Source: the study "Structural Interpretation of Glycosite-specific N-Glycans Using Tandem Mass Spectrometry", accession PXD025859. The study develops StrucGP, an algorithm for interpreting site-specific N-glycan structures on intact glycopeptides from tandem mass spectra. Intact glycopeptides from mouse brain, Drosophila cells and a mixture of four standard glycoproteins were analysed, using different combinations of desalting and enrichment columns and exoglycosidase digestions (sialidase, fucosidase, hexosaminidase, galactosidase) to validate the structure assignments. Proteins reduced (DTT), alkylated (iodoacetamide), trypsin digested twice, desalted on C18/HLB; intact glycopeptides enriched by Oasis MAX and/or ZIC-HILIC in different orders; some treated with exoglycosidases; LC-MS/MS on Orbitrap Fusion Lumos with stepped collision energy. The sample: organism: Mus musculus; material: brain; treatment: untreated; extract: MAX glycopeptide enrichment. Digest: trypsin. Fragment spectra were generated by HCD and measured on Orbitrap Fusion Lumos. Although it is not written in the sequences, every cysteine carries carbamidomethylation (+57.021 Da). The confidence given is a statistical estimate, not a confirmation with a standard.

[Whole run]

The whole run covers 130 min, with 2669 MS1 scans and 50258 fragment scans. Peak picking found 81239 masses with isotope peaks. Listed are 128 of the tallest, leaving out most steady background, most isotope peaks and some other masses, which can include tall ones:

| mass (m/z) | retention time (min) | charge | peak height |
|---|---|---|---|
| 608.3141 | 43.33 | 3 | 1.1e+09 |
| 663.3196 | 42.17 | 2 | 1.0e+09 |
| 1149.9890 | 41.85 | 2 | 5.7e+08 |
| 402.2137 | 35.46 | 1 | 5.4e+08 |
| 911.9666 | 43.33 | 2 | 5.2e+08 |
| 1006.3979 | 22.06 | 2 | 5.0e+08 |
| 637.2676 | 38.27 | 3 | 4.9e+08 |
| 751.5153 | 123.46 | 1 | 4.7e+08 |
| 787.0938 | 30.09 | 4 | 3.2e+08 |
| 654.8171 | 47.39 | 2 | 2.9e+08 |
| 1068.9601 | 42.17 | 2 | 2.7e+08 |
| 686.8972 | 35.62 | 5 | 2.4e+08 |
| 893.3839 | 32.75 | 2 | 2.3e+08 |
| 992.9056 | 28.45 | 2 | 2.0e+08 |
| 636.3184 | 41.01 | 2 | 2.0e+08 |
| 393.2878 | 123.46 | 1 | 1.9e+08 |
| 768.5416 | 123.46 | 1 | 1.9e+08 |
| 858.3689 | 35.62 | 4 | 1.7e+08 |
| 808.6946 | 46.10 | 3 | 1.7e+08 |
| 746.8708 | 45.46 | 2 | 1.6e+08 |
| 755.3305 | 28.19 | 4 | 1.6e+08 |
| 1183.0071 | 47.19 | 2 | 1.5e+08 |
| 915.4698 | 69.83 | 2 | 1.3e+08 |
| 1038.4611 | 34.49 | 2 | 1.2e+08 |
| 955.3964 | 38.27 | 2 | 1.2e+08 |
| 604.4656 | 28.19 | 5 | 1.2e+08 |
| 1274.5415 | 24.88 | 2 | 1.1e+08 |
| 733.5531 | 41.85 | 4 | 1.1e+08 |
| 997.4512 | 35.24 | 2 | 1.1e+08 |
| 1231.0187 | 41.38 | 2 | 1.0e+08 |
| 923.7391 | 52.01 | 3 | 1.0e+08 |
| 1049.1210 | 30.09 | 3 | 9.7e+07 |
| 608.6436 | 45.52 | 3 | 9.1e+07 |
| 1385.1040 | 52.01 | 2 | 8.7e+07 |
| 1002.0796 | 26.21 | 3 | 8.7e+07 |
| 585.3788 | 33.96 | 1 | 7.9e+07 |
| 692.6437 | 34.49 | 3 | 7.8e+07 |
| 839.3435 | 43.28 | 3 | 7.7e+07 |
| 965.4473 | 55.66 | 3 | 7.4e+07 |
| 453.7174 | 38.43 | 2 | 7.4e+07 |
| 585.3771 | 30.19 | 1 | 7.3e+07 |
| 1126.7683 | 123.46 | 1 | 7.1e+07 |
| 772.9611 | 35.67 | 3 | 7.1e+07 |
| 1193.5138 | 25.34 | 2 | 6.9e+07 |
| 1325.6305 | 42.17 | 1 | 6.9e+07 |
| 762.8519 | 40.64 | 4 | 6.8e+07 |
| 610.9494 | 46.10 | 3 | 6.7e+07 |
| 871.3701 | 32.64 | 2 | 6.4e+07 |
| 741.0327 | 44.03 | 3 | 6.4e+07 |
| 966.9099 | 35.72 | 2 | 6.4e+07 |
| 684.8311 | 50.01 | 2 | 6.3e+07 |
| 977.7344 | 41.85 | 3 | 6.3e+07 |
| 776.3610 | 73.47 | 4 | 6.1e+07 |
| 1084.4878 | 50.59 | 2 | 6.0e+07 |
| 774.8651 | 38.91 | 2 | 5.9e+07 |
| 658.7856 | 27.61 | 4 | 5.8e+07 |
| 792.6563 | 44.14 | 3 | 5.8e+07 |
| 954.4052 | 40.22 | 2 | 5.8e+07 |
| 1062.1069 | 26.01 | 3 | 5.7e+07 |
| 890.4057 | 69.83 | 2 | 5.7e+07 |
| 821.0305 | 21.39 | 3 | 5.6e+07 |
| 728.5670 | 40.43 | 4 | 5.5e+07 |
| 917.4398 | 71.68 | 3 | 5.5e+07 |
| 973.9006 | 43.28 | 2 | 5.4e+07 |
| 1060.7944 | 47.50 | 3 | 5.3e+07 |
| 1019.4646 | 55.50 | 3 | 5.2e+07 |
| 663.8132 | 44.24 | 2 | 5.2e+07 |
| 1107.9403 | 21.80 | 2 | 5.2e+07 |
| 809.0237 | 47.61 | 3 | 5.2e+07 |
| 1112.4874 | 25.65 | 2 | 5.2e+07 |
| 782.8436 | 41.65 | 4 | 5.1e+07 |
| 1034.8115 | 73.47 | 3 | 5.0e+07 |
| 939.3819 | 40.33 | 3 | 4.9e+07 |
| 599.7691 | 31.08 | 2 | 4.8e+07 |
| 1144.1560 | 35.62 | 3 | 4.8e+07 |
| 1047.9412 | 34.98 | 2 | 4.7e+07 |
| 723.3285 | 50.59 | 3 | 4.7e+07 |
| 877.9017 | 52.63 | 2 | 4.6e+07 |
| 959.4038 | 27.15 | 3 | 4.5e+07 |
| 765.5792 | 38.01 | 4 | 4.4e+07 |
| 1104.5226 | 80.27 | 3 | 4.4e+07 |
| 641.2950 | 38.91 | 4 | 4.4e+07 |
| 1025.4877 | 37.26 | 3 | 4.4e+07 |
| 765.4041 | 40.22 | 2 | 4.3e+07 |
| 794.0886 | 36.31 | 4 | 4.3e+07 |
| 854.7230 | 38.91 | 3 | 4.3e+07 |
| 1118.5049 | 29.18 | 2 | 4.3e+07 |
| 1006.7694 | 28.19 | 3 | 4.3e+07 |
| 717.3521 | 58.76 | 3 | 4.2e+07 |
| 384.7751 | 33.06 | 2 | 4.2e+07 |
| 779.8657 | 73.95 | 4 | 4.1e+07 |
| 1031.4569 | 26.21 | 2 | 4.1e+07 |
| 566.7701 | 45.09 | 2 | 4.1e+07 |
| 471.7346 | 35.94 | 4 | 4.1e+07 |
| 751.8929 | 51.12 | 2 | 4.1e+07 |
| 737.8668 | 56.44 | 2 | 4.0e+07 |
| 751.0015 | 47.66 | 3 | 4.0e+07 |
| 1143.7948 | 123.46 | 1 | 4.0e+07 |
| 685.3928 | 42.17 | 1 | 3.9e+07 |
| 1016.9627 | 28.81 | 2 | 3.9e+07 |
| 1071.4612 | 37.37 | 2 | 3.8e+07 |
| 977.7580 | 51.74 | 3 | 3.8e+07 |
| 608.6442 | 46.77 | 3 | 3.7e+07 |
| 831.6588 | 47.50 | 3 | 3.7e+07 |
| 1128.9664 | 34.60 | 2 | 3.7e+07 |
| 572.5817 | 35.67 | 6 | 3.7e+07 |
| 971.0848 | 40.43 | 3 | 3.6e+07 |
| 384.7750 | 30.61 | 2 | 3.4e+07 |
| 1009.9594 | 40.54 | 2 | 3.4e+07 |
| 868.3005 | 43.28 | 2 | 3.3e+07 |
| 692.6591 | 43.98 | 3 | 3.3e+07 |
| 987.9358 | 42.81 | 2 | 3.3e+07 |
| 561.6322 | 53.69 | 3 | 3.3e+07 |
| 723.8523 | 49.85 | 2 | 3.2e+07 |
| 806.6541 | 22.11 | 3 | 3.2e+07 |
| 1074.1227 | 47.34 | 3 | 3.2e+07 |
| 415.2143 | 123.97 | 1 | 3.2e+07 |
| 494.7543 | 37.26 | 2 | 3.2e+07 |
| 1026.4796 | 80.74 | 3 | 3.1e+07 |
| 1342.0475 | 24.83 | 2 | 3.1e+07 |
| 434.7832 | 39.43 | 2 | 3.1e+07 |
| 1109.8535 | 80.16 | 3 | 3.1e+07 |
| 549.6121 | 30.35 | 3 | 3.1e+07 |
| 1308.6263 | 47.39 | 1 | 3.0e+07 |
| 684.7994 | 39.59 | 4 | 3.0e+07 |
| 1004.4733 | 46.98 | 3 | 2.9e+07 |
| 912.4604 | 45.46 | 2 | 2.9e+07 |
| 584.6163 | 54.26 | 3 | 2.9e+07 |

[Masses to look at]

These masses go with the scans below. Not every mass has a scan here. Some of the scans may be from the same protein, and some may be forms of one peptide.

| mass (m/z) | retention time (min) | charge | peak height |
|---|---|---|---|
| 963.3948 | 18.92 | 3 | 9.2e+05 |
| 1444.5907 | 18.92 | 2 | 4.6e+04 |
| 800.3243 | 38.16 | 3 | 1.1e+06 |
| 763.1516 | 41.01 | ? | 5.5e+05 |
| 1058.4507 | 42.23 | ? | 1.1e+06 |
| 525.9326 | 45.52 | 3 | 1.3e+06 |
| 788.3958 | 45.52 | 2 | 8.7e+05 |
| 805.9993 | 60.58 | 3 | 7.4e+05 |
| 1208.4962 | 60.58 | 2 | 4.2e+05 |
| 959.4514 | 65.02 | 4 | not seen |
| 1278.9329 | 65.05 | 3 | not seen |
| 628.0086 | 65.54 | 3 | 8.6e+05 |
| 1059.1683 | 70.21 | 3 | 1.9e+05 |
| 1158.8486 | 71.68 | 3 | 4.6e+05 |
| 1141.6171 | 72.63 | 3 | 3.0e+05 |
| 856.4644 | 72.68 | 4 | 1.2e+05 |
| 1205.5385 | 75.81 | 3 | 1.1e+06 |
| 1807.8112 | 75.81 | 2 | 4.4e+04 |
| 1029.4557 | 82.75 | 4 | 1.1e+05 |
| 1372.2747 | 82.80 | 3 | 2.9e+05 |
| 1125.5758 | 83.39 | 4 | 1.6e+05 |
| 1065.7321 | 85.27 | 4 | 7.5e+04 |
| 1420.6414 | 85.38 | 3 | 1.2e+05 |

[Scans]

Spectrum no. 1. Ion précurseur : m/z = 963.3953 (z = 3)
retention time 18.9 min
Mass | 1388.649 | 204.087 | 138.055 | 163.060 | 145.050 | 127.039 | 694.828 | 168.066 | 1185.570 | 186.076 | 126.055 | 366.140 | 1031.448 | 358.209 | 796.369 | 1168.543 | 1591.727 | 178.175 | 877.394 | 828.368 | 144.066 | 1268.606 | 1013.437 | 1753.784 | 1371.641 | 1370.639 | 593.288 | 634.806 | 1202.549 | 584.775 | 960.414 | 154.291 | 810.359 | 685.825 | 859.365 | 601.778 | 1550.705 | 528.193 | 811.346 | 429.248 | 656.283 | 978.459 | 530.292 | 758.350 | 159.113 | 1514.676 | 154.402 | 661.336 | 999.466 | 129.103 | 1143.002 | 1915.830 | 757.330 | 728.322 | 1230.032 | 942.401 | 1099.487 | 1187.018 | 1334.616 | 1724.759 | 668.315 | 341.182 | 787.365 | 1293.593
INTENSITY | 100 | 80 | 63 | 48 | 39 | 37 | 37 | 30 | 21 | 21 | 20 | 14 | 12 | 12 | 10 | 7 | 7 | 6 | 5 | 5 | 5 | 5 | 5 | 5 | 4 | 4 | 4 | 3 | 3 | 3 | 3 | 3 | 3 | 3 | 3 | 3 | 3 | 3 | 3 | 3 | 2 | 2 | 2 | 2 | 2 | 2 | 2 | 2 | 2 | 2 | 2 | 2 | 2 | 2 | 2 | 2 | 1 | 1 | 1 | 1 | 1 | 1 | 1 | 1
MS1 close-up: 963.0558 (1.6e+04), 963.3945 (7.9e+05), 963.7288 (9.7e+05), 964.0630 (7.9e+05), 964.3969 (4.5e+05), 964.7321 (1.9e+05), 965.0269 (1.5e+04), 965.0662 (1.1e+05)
Assigned peaks:
1388.649 → Y1
204.087 → oxonium HexNAc
138.055 → oxonium HexNAc fragment
694.828 → Y1++
168.066 → oxonium HexNAc-2H2O
1185.570 → Y0
186.076 → oxonium HexNAc-H2O
366.140 → oxonium HexHexNAc
358.209 → y3
796.369 → Y2++
1591.727 → Y2
877.394 → Y3++
828.368 → b8
144.066 → oxonium HexNAc fragment
1753.784 → Y3
593.288 → Y0++
810.359 → b8-H2O
528.193 → oxonium Hex2HexNAc
811.346 → b8-NH3
429.248 → y4
656.283 → b6
530.292 → y5
758.350 → y7-NH3
159.113 → a2
661.336 → y6
999.466 → y9
129.103 → y1-H2O
1915.830 → Y4
757.330 → b7
341.182 → y3-NH3
ID: SVSHNMTAPNK carrying about 1703 Da of N-glycan of unsettled composition
Certainty: probable

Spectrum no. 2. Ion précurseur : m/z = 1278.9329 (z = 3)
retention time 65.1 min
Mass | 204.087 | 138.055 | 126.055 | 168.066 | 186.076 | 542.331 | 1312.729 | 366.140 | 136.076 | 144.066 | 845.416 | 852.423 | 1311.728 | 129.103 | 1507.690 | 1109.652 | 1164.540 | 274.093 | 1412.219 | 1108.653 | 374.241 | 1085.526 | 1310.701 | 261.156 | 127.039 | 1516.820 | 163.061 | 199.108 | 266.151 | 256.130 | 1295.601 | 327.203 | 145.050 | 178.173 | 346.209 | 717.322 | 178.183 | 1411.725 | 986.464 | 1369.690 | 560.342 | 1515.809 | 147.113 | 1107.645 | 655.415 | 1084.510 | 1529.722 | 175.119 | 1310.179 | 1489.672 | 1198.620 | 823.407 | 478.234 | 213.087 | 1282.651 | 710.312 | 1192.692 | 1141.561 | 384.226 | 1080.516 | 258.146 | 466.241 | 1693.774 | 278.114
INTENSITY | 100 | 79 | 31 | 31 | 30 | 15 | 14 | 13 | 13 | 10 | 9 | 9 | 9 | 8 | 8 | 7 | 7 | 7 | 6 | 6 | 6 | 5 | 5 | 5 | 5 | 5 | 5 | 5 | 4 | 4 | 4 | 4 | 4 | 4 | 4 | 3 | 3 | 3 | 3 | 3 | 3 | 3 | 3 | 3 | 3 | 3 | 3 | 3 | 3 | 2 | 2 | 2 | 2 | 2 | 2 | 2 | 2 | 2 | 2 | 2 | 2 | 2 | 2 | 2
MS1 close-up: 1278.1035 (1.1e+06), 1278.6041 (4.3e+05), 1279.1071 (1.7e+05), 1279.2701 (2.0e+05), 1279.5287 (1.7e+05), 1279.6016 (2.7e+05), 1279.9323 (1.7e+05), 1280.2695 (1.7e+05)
Assigned peaks:
542.331 → y6-H2O
136.076 → Y immonium
852.423 → b9
129.103 → y1-H2O
1507.690 → b16
1164.540 → y24++
374.241 → y4
261.156 → y3
1295.601 → b14
1369.690 → y15
560.342 → y6
147.113 → y1
655.415 → y7-H2O
1529.722 → y16
1489.672 → b16-H2O
1282.651 → y14
1080.516 → b11
466.241 → b10-H2O++
ID: ALEAAASHTPMGSAPDPPAPDSAYCSSSSSSSSLSVLGGK
Certainty: probable

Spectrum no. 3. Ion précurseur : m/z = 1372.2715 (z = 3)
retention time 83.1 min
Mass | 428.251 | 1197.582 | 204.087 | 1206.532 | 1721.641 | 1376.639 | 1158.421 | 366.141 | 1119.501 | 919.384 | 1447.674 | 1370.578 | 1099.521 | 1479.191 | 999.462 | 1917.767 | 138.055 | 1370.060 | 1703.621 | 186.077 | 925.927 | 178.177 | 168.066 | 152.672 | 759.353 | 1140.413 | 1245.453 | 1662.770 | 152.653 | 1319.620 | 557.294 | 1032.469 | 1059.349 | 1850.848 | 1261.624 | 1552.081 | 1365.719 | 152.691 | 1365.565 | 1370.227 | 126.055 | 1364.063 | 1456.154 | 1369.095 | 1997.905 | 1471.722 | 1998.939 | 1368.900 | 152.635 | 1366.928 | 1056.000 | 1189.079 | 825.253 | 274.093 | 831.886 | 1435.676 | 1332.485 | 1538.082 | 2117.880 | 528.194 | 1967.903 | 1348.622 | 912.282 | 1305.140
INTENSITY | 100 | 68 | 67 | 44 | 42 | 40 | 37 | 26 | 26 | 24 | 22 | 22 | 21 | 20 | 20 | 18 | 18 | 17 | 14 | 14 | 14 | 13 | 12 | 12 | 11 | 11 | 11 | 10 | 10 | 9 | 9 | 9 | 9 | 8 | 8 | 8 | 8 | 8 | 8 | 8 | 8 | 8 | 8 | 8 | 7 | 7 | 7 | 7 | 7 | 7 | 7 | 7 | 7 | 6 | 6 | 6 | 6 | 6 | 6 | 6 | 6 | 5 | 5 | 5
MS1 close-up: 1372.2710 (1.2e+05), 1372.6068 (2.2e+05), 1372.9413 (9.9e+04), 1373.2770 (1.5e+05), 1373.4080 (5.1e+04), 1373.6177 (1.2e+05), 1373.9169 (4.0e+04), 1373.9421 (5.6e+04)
Assigned peaks:
428.251 → y4
1197.582 → y23++
1206.532 → y11
1721.641 → b17
1376.639 → y13
1158.421 → b11
1119.501 → y10
919.384 → y8
1447.674 → y14
1099.521 → y21++
1479.191 → y29++
999.462 → y19++
1917.767 → b19
1703.621 → b17-H2O
925.927 → y18++
759.353 → y7
1140.413 → b11-H2O
1245.453 → b12
1662.770 → y16
1319.620 → y12
557.294 → y5
1032.469 → y9
1059.349 → b10
1850.848 → y18
1997.905 → y19
1056.000 → y20++
825.253 → b8
831.886 → y16++
1435.676 → y28++
1332.485 → b13
2117.880 → b21
912.282 → b9
ID: SCGSSCADSFVSSSSSQPVSIFSTSQAGLSSLCSDEPPSK
Certainty: confident

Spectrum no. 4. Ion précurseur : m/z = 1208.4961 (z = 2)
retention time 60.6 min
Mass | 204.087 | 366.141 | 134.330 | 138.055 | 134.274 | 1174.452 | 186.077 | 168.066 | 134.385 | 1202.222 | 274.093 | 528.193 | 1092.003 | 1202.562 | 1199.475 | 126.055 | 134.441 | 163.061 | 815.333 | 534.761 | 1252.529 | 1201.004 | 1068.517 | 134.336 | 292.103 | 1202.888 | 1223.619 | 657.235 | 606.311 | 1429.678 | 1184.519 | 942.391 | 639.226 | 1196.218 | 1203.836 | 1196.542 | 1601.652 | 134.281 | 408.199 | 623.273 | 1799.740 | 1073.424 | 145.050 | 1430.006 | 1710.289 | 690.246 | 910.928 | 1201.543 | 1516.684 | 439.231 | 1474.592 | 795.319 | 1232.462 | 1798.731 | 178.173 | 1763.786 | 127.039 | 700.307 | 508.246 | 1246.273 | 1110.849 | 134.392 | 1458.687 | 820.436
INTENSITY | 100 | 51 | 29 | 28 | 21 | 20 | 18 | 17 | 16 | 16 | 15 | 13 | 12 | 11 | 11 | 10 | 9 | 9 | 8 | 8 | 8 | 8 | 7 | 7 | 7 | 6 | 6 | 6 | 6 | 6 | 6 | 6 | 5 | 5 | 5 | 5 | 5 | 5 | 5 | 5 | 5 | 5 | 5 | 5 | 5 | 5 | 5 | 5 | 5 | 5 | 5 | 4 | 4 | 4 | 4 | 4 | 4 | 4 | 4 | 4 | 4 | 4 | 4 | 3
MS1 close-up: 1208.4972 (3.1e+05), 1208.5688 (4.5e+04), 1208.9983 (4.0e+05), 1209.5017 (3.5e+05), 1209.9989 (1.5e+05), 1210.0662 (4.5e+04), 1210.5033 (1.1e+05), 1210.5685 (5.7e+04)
Assigned peaks:
1199.475 → p-H2O++
815.333 → b8
1184.519 → y10
942.391 → y8
1601.652 → y14
408.199 → b5
623.273 → y5
1073.424 → y18++
1474.592 → b14
795.319 → y7
1232.462 → b12
700.307 → b7
508.246 → y4
ID: GGGVHYEDACGELEFGDDETMK
Certainty: probable

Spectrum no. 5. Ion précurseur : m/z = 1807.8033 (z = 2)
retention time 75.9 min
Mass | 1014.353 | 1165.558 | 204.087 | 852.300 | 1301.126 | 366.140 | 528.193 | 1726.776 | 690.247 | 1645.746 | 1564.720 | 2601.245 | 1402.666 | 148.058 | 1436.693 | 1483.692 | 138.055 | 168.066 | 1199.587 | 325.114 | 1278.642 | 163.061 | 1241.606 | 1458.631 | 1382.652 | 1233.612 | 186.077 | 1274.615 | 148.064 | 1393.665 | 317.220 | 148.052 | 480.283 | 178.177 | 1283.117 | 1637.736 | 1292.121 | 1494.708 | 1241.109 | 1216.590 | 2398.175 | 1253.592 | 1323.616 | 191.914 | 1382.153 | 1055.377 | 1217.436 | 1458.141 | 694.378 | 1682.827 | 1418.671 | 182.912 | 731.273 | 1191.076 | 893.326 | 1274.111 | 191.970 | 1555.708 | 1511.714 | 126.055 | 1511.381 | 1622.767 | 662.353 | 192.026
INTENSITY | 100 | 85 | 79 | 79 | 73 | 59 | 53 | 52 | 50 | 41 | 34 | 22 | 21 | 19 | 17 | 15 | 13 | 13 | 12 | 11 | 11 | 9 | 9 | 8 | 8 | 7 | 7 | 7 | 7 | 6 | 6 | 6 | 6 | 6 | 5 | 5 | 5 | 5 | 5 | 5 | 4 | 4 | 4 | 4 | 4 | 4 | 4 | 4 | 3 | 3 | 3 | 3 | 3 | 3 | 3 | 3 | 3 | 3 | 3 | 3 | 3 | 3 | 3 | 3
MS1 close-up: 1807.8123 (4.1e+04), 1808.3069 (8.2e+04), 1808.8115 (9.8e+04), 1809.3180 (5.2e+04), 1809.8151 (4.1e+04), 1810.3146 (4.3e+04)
Assigned peaks:
1165.558 → y10
204.087 → oxonium HexNAc
1301.126 → Y1++
366.140 → oxonium HexHexNAc
528.193 → oxonium Hex2HexNAc
1645.746 → Y5++
1564.720 → Y4++
2601.245 → Y1
1402.666 → Y2++
1483.692 → Y3++
138.055 → oxonium HexNAc fragment
168.066 → oxonium HexNAc-2H2O
1199.587 → Y0++
1278.642 → y11
1233.612 → b11
186.077 → oxonium HexNAc-H2O
1393.665 → y12
317.220 → y3
480.283 → y4
1494.708 → y13
1216.590 → b11-NH3
2398.175 → Y0
694.378 → y6
1622.767 → y14
662.353 → b6
ID: ATQLFTN(HexNAc2Hex5)QTDIPNMEDVYAVK
Certainty: probable

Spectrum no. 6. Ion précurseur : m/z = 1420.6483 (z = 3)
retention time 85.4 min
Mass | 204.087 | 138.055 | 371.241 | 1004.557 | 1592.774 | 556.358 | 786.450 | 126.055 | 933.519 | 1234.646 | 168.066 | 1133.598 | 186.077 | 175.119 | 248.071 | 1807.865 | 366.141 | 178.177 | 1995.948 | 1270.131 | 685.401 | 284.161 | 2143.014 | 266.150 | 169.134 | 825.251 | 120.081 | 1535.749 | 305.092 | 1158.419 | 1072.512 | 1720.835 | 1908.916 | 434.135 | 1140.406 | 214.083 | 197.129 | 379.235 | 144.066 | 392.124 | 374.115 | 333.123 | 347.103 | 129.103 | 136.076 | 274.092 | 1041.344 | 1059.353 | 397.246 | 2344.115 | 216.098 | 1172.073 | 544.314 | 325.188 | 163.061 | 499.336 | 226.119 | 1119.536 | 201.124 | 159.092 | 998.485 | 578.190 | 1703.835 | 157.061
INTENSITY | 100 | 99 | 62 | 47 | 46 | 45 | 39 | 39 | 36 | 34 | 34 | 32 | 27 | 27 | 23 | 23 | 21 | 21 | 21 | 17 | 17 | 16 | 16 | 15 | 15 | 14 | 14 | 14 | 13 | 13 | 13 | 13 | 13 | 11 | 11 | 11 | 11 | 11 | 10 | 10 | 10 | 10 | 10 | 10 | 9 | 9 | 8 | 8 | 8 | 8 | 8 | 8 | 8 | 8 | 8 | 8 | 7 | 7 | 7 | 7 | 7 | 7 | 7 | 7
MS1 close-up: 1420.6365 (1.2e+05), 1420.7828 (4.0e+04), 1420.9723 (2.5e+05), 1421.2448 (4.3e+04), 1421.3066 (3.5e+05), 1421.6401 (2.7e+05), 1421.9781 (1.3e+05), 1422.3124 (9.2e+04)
Assigned peaks:
371.241 → y3
1004.557 → y9
1592.774 → y14
556.358 → y5
786.450 → y7
933.519 → y8
1234.646 → y11
1133.598 → y10
175.119 → y1
248.071 → b2
1807.865 → y16
1995.948 → y18
1270.131 → y23++
685.401 → y6
284.161 → int(PVS)
2143.014 → y19
266.150 → int(PVS-H2O)
169.134 → int(PV-CO)
825.251 → b8
120.081 → F immonium
1535.749 → y13
305.092 → b3
1158.419 → b11
1720.835 → y15
1908.916 → y17
434.135 → int(SCAD)
1140.406 → b11-H2O
197.129 → int(PV)
392.124 → b4
374.115 → b4-H2O
347.103 → int(CAD)
1041.344 → b10-H2O
1059.353 → b10
397.246 → int(PVSI)
216.098 → int(SQ)
1172.073 → y21++
544.314 → int(PVSIF)
325.188 → int(QPV)
499.336 → y4
226.119 → int(QP)
201.124 → int(SI)
159.092 → W immonium
998.485 → y18++
ID: SCGSSCADSFVSSSSSQPVSIFSTSQGDWTEAFTEGKPVR
Certainty: probable

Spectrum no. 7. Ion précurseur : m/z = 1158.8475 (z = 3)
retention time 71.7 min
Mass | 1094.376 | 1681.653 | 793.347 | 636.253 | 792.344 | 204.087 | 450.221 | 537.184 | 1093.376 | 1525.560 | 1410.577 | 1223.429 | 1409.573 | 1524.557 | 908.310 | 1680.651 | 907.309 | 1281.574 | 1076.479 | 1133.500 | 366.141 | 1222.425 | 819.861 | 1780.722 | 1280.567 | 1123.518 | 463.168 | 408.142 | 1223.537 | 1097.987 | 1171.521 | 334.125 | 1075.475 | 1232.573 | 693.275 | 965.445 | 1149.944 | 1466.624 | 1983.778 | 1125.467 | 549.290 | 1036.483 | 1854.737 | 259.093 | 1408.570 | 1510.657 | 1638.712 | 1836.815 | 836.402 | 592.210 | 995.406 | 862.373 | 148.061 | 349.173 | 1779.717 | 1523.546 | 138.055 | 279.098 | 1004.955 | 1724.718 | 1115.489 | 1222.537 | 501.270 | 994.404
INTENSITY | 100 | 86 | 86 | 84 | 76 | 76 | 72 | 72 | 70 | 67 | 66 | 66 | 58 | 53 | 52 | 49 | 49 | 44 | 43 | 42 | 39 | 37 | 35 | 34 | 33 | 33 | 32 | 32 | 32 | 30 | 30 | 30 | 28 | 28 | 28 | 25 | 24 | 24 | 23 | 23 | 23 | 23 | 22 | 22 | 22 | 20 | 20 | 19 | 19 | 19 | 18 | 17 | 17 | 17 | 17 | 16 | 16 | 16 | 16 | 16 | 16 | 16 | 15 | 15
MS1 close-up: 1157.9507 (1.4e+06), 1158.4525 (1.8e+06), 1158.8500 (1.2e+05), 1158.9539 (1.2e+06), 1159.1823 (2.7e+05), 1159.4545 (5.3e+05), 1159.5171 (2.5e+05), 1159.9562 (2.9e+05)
Assigned peaks:
450.221 → y4
1281.574 → y13
1133.500 → b11
819.861 → y16++
1280.567 → b12
1123.518 → y11
1097.987 → y22++
1171.521 → y23++
965.445 → y9
1466.624 → b14
549.290 → y5
1036.483 → y10
1510.657 → y15
1638.712 → y16
1836.815 → b18
836.402 → y8
349.173 → y3
1004.955 → y20++
1115.489 → b11-H2O
501.270 → b5
ID: LSQTASEDSDVFGEADAIQNN(deam)GTSAEDTAVTDSK
Certainty: likely
Close rivals: LSQTASEDSDVFGEADAIQN(deam)NGTSAEDTAVTDSK [unlikely]

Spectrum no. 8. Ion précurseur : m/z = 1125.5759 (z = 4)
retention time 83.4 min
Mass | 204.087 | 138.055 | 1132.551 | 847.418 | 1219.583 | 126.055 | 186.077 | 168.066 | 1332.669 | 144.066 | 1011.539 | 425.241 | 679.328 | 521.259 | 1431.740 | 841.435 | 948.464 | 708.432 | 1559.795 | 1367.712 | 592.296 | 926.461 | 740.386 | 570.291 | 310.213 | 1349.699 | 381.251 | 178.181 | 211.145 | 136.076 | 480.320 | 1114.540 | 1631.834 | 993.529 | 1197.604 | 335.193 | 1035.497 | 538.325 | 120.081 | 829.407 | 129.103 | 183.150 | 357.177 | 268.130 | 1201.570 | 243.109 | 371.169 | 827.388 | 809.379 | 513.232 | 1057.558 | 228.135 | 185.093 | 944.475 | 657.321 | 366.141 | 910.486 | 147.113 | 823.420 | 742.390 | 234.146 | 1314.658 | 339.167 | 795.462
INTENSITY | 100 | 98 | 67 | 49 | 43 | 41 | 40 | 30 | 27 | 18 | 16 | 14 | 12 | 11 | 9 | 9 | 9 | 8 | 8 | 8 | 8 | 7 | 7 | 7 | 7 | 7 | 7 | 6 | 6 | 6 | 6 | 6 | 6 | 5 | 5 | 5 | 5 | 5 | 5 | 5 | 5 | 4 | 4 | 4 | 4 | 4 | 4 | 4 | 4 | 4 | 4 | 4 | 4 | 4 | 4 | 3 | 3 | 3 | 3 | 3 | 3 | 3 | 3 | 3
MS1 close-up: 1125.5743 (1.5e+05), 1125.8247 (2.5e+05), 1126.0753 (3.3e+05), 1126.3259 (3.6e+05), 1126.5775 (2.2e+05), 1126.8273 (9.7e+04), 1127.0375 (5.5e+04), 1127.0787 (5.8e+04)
Assigned peaks: no ion series assigned
ID: no peptide assigned

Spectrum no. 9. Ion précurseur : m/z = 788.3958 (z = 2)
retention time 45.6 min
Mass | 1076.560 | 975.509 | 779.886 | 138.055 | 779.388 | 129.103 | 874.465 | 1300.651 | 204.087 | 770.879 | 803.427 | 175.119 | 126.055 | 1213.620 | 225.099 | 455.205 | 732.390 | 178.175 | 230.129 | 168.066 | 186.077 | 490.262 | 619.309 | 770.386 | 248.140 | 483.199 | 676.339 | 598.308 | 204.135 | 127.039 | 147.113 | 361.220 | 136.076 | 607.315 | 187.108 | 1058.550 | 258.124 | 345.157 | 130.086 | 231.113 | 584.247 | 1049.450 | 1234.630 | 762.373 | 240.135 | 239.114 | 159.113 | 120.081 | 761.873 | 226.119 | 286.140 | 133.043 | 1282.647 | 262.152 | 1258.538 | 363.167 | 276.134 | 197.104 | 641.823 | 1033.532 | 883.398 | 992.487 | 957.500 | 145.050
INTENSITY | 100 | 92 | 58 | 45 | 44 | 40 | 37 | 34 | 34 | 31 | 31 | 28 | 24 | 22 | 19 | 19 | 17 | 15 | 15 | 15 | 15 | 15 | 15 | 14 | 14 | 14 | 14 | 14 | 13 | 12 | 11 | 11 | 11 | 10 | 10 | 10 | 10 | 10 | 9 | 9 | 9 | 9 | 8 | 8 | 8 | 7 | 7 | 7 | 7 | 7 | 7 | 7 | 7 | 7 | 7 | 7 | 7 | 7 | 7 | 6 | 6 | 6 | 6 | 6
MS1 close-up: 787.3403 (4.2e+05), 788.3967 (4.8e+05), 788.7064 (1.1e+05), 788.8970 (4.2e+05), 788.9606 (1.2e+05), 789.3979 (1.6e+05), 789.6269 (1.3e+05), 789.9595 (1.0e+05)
Assigned peaks:
1076.560 → y10
975.509 → y9
779.886 → p-NH3++
779.388 → p-H2O++
874.465 → y8
1300.651 → y12
803.427 → y7
175.119 → y1
1213.620 → y11
225.099 → int(SH)
732.390 → y6
490.262 → y4
619.309 → y5
248.140 → a2
483.199 → b4-NH3
598.308 → y11-H2O++
361.220 → y3
607.315 → y11++
187.108 → int(VS)
1058.550 → y10-H2O
258.124 → b2-H2O
345.157 → b3-H2O
584.247 → b5-NH3
239.114 → int(HT)
159.113 → int(VS-CO)
120.081 → F immonium
1282.647 → y12-H2O
262.152 → y2
363.167 → b3
276.134 → b2
197.104 → int(SH-CO)
641.823 → y12-H2O++
957.500 → y9-H2O
ID: QFSHTTAALEEVSR
Certainty: confident

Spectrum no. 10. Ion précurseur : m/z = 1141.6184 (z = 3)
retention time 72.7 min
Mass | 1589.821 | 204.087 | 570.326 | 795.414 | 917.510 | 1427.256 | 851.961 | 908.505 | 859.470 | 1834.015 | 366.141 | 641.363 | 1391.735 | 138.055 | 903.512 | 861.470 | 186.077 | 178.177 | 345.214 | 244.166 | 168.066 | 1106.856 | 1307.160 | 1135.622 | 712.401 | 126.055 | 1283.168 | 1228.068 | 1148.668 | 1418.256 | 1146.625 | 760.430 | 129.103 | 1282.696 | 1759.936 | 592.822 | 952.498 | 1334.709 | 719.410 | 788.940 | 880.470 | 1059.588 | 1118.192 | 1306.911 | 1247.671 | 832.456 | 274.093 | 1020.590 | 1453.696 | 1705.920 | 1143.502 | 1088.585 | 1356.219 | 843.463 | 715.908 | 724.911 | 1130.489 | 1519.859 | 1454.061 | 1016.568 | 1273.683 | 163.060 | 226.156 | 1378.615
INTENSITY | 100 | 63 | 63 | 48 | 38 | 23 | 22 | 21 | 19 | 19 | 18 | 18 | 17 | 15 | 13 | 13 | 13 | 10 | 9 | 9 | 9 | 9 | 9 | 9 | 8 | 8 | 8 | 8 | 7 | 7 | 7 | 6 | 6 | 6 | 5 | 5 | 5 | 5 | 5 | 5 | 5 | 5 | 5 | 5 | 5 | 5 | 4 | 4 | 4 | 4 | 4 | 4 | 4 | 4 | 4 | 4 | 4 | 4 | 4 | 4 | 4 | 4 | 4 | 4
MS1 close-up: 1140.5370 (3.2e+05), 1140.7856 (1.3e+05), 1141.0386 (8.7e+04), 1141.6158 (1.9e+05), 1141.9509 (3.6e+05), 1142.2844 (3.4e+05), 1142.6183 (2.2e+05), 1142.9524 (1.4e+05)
Assigned peaks:
1589.821 → y17
570.326 → y6
795.414 → y17++
917.510 → b21++
1427.256 → b32++
851.961 → y18++
908.505 → b21-H2O++
859.470 → y9
1834.015 → b21
641.363 → y7
345.214 → y3
244.166 → y2
712.401 → y8
1148.668 → b12
1418.256 → b32-H2O++
1146.625 → y12
760.430 → b17++
129.103 → y1-H2O
1282.696 → b29++
1759.936 → y19
952.498 → y21++
1334.709 → y14
788.940 → b18++
880.470 → y19++
1059.588 → y11
1247.671 → y13
832.456 → b19++
1088.585 → b25++
1356.219 → b30++
715.908 → b16-H2O++
724.911 → b16++
1519.859 → b17
1016.568 → b23++
1273.683 → b29-H2O++
226.156 → b2
ID: KPPPGSLAVTTVGATAAGSGLPTGSTSSIFAAPGATPK
Certainty: confident

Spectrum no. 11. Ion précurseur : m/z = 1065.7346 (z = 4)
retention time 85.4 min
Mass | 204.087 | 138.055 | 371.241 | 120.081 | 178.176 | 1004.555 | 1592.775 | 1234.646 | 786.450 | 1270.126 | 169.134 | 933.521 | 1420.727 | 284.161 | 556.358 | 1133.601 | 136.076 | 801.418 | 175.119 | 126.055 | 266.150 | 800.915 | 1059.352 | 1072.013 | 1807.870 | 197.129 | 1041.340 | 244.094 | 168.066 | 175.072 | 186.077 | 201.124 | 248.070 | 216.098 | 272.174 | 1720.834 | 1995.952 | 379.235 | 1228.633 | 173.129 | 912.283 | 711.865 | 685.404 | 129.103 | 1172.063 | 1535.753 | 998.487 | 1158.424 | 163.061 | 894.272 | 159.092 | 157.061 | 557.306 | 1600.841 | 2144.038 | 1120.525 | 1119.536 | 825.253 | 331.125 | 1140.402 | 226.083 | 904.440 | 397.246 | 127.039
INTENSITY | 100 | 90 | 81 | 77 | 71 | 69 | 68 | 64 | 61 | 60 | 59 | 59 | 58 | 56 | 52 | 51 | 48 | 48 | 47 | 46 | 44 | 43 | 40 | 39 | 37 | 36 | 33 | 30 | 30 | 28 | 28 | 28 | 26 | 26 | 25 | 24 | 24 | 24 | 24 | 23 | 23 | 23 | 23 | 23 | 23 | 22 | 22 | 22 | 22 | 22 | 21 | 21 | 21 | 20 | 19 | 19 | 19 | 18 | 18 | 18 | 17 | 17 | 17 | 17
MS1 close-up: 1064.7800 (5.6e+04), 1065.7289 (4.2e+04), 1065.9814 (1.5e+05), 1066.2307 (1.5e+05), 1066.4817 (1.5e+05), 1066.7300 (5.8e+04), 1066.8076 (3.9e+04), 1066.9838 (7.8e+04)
Same neutral mass as scan 6, in a different charge state and at about the same time. Shared peaks include that scan's y13, y14, y15, y16, y18, y18++, y21++ and y23++.
Assigned peaks:
371.241 → y3
120.081 → F immonium
1004.555 → y9
1592.775 → y14
1234.646 → y11
786.450 → y7
1270.126 → y23++
169.134 → int(PV-CO)
933.521 → y8
1420.727 → y12
284.161 → int(PVS)
556.358 → y5
1133.601 → y10
175.119 → y1
266.150 → int(PVS-H2O)
1059.352 → b10
1072.013 → y19++
1807.870 → y16
197.129 → int(PV)
1041.340 → b10-H2O
175.072 → int(SS)
201.124 → int(SI)
248.070 → b2
216.098 → int(SQ)
1720.834 → y15
1995.952 → y18
173.129 → int(SI-CO)
912.283 → b9
685.404 → y6
1172.063 → y21++
1535.753 → y13
998.487 → y18++
1158.424 → b11
894.272 → b9-H2O
159.092 → W immonium
157.061 → int(SS-H2O)
825.253 → b8
1140.402 → b11-H2O
904.440 → y16++
397.246 → int(PVSI)
ID: SCGSSCADSFVSSSSSQPVSIFSTSQGDWTEAFTEGKPVR
Certainty: confident

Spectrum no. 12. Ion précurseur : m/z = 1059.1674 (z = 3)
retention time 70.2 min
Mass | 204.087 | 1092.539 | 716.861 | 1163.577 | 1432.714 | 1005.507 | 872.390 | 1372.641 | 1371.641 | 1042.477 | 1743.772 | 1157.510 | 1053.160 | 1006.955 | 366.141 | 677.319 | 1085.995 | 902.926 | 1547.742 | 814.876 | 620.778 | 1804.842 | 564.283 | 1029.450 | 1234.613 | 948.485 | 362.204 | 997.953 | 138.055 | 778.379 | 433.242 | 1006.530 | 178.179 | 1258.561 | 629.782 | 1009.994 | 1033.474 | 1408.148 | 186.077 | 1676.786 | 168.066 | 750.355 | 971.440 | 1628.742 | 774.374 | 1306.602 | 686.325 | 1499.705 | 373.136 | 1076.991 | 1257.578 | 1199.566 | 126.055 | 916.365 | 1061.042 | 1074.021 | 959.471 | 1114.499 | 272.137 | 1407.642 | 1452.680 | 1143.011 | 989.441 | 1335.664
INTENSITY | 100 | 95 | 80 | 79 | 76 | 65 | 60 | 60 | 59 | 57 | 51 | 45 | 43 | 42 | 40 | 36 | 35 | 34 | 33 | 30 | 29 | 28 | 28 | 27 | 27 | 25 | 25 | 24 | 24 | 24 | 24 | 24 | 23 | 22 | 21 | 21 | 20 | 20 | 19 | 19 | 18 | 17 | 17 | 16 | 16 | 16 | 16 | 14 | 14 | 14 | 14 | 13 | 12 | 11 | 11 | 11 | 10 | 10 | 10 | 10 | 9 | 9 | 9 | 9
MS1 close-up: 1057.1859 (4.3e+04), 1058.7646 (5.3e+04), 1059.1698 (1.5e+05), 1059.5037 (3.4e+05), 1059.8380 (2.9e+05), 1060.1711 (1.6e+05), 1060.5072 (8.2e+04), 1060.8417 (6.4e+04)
Assigned peaks:
1092.539 → y11
716.861 → y15++
1163.577 → y12
1432.714 → y15
1005.507 → y10
872.390 → b15++
1372.641 → b12 isotope
1371.641 → b12
1042.477 → b19++
1743.772 → b15
1157.510 → b10
1053.160 → p-H2O+++
1006.955 → b18++
677.319 → b12-H2O++
1085.995 → b20++
902.926 → y18++
1547.742 → y16
814.876 → b14++
620.778 → b11-H2O++
1804.842 → y18
564.283 → y5
1029.450 → b9
1234.613 → y13
948.485 → y9
362.204 → y3
997.953 → b18-H2O++
778.379 → y7
433.242 → y4
1258.561 → b11
629.782 → b11++
1009.994 → y20++
1033.474 → b19-H2O++
1408.148 → b27++ isotope
1676.786 → y17
750.355 → b13++
971.440 → b17++
1628.742 → b14
774.374 → y16++
1306.602 → b25++
686.325 → b12++
1499.705 → b13
373.136 → int(QED)
1076.991 → b20-H2O++
1199.566 → b23++
916.365 → b8
1074.021 → y21++
959.471 → y19++
1114.499 → b21++
272.137 → b2
1407.642 → b27++
1452.680 → y28++
1143.011 → b22++
1335.664 → y14
ID: DRPSESDELQTIQEDPTAASGGLDVMASQK
Certainty: confident

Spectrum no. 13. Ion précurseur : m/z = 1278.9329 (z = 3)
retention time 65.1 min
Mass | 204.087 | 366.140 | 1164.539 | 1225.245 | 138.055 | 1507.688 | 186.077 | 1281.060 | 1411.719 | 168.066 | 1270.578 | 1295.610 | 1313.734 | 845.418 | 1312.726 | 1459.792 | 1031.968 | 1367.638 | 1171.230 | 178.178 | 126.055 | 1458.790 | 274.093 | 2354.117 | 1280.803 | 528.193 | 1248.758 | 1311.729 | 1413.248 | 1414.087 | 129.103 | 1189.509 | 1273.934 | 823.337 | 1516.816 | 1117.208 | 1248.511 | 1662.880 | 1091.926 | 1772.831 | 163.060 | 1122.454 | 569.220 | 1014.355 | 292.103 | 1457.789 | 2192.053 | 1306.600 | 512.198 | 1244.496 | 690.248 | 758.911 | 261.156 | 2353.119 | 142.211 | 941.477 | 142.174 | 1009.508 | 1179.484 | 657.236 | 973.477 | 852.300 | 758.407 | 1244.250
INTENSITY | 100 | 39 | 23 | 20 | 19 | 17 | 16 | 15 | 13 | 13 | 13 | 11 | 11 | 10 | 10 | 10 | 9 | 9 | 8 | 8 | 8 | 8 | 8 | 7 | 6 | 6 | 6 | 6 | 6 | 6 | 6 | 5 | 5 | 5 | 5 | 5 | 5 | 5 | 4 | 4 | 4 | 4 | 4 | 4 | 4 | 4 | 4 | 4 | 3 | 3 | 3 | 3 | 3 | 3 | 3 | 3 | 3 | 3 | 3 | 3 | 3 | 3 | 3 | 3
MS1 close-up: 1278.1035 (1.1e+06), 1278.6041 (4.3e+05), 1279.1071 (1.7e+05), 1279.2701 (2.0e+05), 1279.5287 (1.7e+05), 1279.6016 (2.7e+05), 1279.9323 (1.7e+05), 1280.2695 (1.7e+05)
Same precursor as scan 2 and at about the same time. Shared peaks include scan 2's b14, b16, y3 and y24++.
Assigned peaks:
1164.539 → y24++
1507.688 → b16
1270.578 → y26++
1295.610 → b14
1031.968 → y21++
129.103 → y1-H2O
1772.831 → b19
261.156 → y3
ID: ALEAAASHTPMGSAPDPPAPDSAYCSSSSSSSSLSVLGGK
Certainty: possible

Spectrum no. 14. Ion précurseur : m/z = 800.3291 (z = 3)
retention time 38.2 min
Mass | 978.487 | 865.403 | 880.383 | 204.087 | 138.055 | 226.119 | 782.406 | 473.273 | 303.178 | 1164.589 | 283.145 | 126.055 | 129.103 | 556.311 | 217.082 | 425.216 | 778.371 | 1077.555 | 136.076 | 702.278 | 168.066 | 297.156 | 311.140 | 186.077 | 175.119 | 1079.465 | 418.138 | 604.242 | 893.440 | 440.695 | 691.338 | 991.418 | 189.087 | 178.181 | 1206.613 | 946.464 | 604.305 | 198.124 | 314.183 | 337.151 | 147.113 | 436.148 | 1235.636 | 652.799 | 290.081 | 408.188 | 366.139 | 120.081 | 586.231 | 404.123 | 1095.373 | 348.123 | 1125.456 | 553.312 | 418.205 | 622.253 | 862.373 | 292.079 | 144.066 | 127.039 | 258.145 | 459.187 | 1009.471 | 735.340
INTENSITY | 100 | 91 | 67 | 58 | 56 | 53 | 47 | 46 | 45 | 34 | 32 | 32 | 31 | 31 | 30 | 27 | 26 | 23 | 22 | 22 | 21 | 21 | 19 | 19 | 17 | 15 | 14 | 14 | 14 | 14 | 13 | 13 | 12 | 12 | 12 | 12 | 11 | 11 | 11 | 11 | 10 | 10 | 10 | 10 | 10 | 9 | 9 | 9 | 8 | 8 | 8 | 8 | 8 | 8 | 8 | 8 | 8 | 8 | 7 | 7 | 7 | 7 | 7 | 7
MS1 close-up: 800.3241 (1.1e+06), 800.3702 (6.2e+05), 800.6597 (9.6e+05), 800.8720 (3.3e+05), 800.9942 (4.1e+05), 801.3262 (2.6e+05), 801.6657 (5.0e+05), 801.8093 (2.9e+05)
Assigned peaks:
880.383 → y7
782.406 → y7-H3PO4
473.273 → y4
129.103 → y1-H2O
556.311 → y5-H3PO4
217.082 → b2
425.216 → int(QPQA)
297.156 → int(PQA)
440.695 → y7++
991.418 → y8-NH3
189.087 → a2
1206.613 → y11-H3PO4
147.113 → y1
652.799 → y11++
404.123 → int(CEN)
1095.373 → b9
348.123 → b3
862.373 → y7-H2O
258.145 → y2-NH3
459.187 → int(NSEQ)
ID: SEMCENSEQPQAQPET(ph)PTQK
Certainty: probable

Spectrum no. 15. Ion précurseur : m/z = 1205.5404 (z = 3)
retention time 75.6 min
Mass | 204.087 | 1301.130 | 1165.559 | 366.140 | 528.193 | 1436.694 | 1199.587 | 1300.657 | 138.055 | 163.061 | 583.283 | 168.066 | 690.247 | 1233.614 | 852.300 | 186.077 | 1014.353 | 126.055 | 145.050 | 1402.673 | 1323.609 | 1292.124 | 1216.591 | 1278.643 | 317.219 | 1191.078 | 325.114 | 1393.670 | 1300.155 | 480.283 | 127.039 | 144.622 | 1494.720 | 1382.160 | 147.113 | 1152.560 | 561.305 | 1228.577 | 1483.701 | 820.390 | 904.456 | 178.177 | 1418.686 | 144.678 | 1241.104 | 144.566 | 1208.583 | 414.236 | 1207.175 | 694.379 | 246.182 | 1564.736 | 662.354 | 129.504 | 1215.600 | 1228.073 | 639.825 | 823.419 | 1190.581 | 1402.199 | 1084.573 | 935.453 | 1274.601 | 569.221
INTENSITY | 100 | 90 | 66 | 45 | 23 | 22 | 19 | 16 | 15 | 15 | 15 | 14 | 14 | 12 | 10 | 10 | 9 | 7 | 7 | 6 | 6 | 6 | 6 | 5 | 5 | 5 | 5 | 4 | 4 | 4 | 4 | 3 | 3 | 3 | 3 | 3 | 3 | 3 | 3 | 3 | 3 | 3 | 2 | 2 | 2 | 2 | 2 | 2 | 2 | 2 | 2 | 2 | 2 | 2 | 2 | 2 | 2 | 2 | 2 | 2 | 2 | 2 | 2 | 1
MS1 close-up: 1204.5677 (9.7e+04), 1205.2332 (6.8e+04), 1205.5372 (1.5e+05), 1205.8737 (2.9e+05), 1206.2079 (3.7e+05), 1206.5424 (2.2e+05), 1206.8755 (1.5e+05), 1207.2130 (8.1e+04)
Assigned peaks:
204.087 → oxonium HexNAc
1301.130 → Y1++
1165.559 → y10
366.140 → oxonium HexHexNAc
528.193 → oxonium Hex2HexNAc
1199.587 → Y0++
138.055 → oxonium HexNAc fragment
583.283 → y10++
168.066 → oxonium HexNAc-2H2O
1233.614 → b11
186.077 → oxonium HexNAc-H2O
1402.673 → Y2++
1216.591 → b11-NH3
1278.643 → y11
317.219 → y3
1393.670 → y12
480.283 → y4
1494.720 → y13
147.113 → y1
561.305 → b5
1483.701 → Y3++
904.456 → b8
414.236 → b4
694.379 → y6
246.182 → y2
662.354 → b6
1215.600 → b11-H2O
639.825 → y11++
823.419 → y7
935.453 → Y2+++
ID: ATQLFTN(HexNAc2Hex5)QTDIPNMEDVYAVK
Certainty: probable

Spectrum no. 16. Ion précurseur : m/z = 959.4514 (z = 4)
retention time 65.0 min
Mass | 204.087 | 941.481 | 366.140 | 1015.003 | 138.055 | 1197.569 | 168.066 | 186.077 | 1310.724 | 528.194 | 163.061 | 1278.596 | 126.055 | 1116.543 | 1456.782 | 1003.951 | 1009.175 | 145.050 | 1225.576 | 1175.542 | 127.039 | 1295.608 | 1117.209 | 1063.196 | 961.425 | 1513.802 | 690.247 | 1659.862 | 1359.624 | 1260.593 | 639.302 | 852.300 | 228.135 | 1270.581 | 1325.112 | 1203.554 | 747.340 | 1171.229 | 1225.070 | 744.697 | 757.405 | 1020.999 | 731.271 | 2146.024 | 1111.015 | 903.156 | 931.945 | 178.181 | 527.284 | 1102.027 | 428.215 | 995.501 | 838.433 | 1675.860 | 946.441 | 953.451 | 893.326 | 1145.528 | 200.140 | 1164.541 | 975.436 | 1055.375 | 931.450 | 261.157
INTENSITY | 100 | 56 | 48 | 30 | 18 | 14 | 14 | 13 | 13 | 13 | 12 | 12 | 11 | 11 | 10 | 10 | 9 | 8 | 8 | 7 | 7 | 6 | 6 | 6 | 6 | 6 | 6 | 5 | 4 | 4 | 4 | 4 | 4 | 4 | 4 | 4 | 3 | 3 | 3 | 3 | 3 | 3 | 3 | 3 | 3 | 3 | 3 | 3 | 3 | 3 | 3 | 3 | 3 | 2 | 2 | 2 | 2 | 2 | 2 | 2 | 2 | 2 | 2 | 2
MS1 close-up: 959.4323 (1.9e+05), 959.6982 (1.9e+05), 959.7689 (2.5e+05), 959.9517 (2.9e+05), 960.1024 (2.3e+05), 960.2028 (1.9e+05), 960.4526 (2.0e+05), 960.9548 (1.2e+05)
The same neutral mass as scan 2, at another charge and at about the same time. The peaks in common include that scan's b14, y3 and y24++.
Assigned peaks:
1295.608 → b14
639.302 → b14-H2O++
1270.581 → y26++
527.284 → b6
1164.541 → y24++
261.157 → y3
ID: ALEAAASHTPMGSAPDPPAPDSAYCSSSSSSSSLSVLGGK
Certainty: possible

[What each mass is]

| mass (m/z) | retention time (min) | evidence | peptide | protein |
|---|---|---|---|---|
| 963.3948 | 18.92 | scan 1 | SVSHNMTAPNK plus an N-glycan near 1703 Da; its composition is open | Gabra4 |
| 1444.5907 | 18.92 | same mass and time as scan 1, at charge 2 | SVSHNMTAPNK, glycosylated (about 1703 Da of glycan, composition uncertain) | Gabra4 |
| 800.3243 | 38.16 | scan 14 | SEMCENSEQPQAQPET(ph)PTQK | Rtn3 |
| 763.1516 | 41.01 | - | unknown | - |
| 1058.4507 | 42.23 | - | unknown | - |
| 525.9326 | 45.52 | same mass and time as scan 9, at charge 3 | QFSHTTAALEEVSR | Rtn3 |
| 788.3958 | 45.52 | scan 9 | QFSHTTAALEEVSR | Rtn3 |
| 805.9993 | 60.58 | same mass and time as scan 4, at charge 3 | GGGVHYEDACGELEFGDDETMK | Slc8a2 |
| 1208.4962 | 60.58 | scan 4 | GGGVHYEDACGELEFGDDETMK | Slc8a2 |
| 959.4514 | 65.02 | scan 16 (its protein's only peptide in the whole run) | ALEAAASHTPMGSAPDPPAPDSAYCSSSSSSSSLSVLGGK (uncertain) | Gas2l1, if the peptide is right (rests on one peptide) |
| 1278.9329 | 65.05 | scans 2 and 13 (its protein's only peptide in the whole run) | ALEAAASHTPMGSAPDPPAPDSAYCSSSSSSSSLSVLGGK | Gas2l1 (rests on one peptide) |
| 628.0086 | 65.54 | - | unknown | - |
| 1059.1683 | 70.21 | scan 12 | DRPSESDELQTIQEDPTAASGGLDVMASQK | Mbp |
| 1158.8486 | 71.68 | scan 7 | LSQTASEDSDVFGEADAIQNN(deam)GTSAEDTAVTDSK (site uncertain) | Mbp |
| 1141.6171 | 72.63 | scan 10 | KPPPGSLAVTTVGATAAGSGLPTGSTSSIFAAPGATPK | Nbea |
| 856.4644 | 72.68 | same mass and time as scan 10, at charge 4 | KPPPGSLAVTTVGATAAGSGLPTGSTSSIFAAPGATPK | Nbea |
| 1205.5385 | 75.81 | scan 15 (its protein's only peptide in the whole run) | ATQLFTN(HexNAc2Hex5)QTDIPNMEDVYAVK | Lgi1 (rests on one peptide) |
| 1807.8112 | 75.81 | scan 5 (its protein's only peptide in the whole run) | ATQLFTN(HexNAc2Hex5)QTDIPNMEDVYAVK | Lgi1 (rests on one peptide) |
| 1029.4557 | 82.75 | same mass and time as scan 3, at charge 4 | SCGSSCADSFVSSSSSQPVSIFSTSQAGLSSLCSDEPPSK | Rtn3 |
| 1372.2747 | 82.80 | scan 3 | SCGSSCADSFVSSSSSQPVSIFSTSQAGLSSLCSDEPPSK | Rtn3 |
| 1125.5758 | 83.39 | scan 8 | unknown | - |
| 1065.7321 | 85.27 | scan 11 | SCGSSCADSFVSSSSSQPVSIFSTSQGDWTEAFTEGKPVR | a variant or close relative of Rtn3 |
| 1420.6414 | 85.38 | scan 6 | SCGSSCADSFVSSSSSQPVSIFSTSQGDWTEAFTEGKPVR | a variant or close relative of Rtn3 |

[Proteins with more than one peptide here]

- Scans 3, 6, 9, 11 and 14: 4 peptides of Reticulon-3 (Rtn3, Q9ES97) or of its close relatives.
- Scans 7 and 12: 2 peptides of Myelin basic protein (Mbp, P04370). These scans cover residues 35-68 and 109-138 of its 250 residues.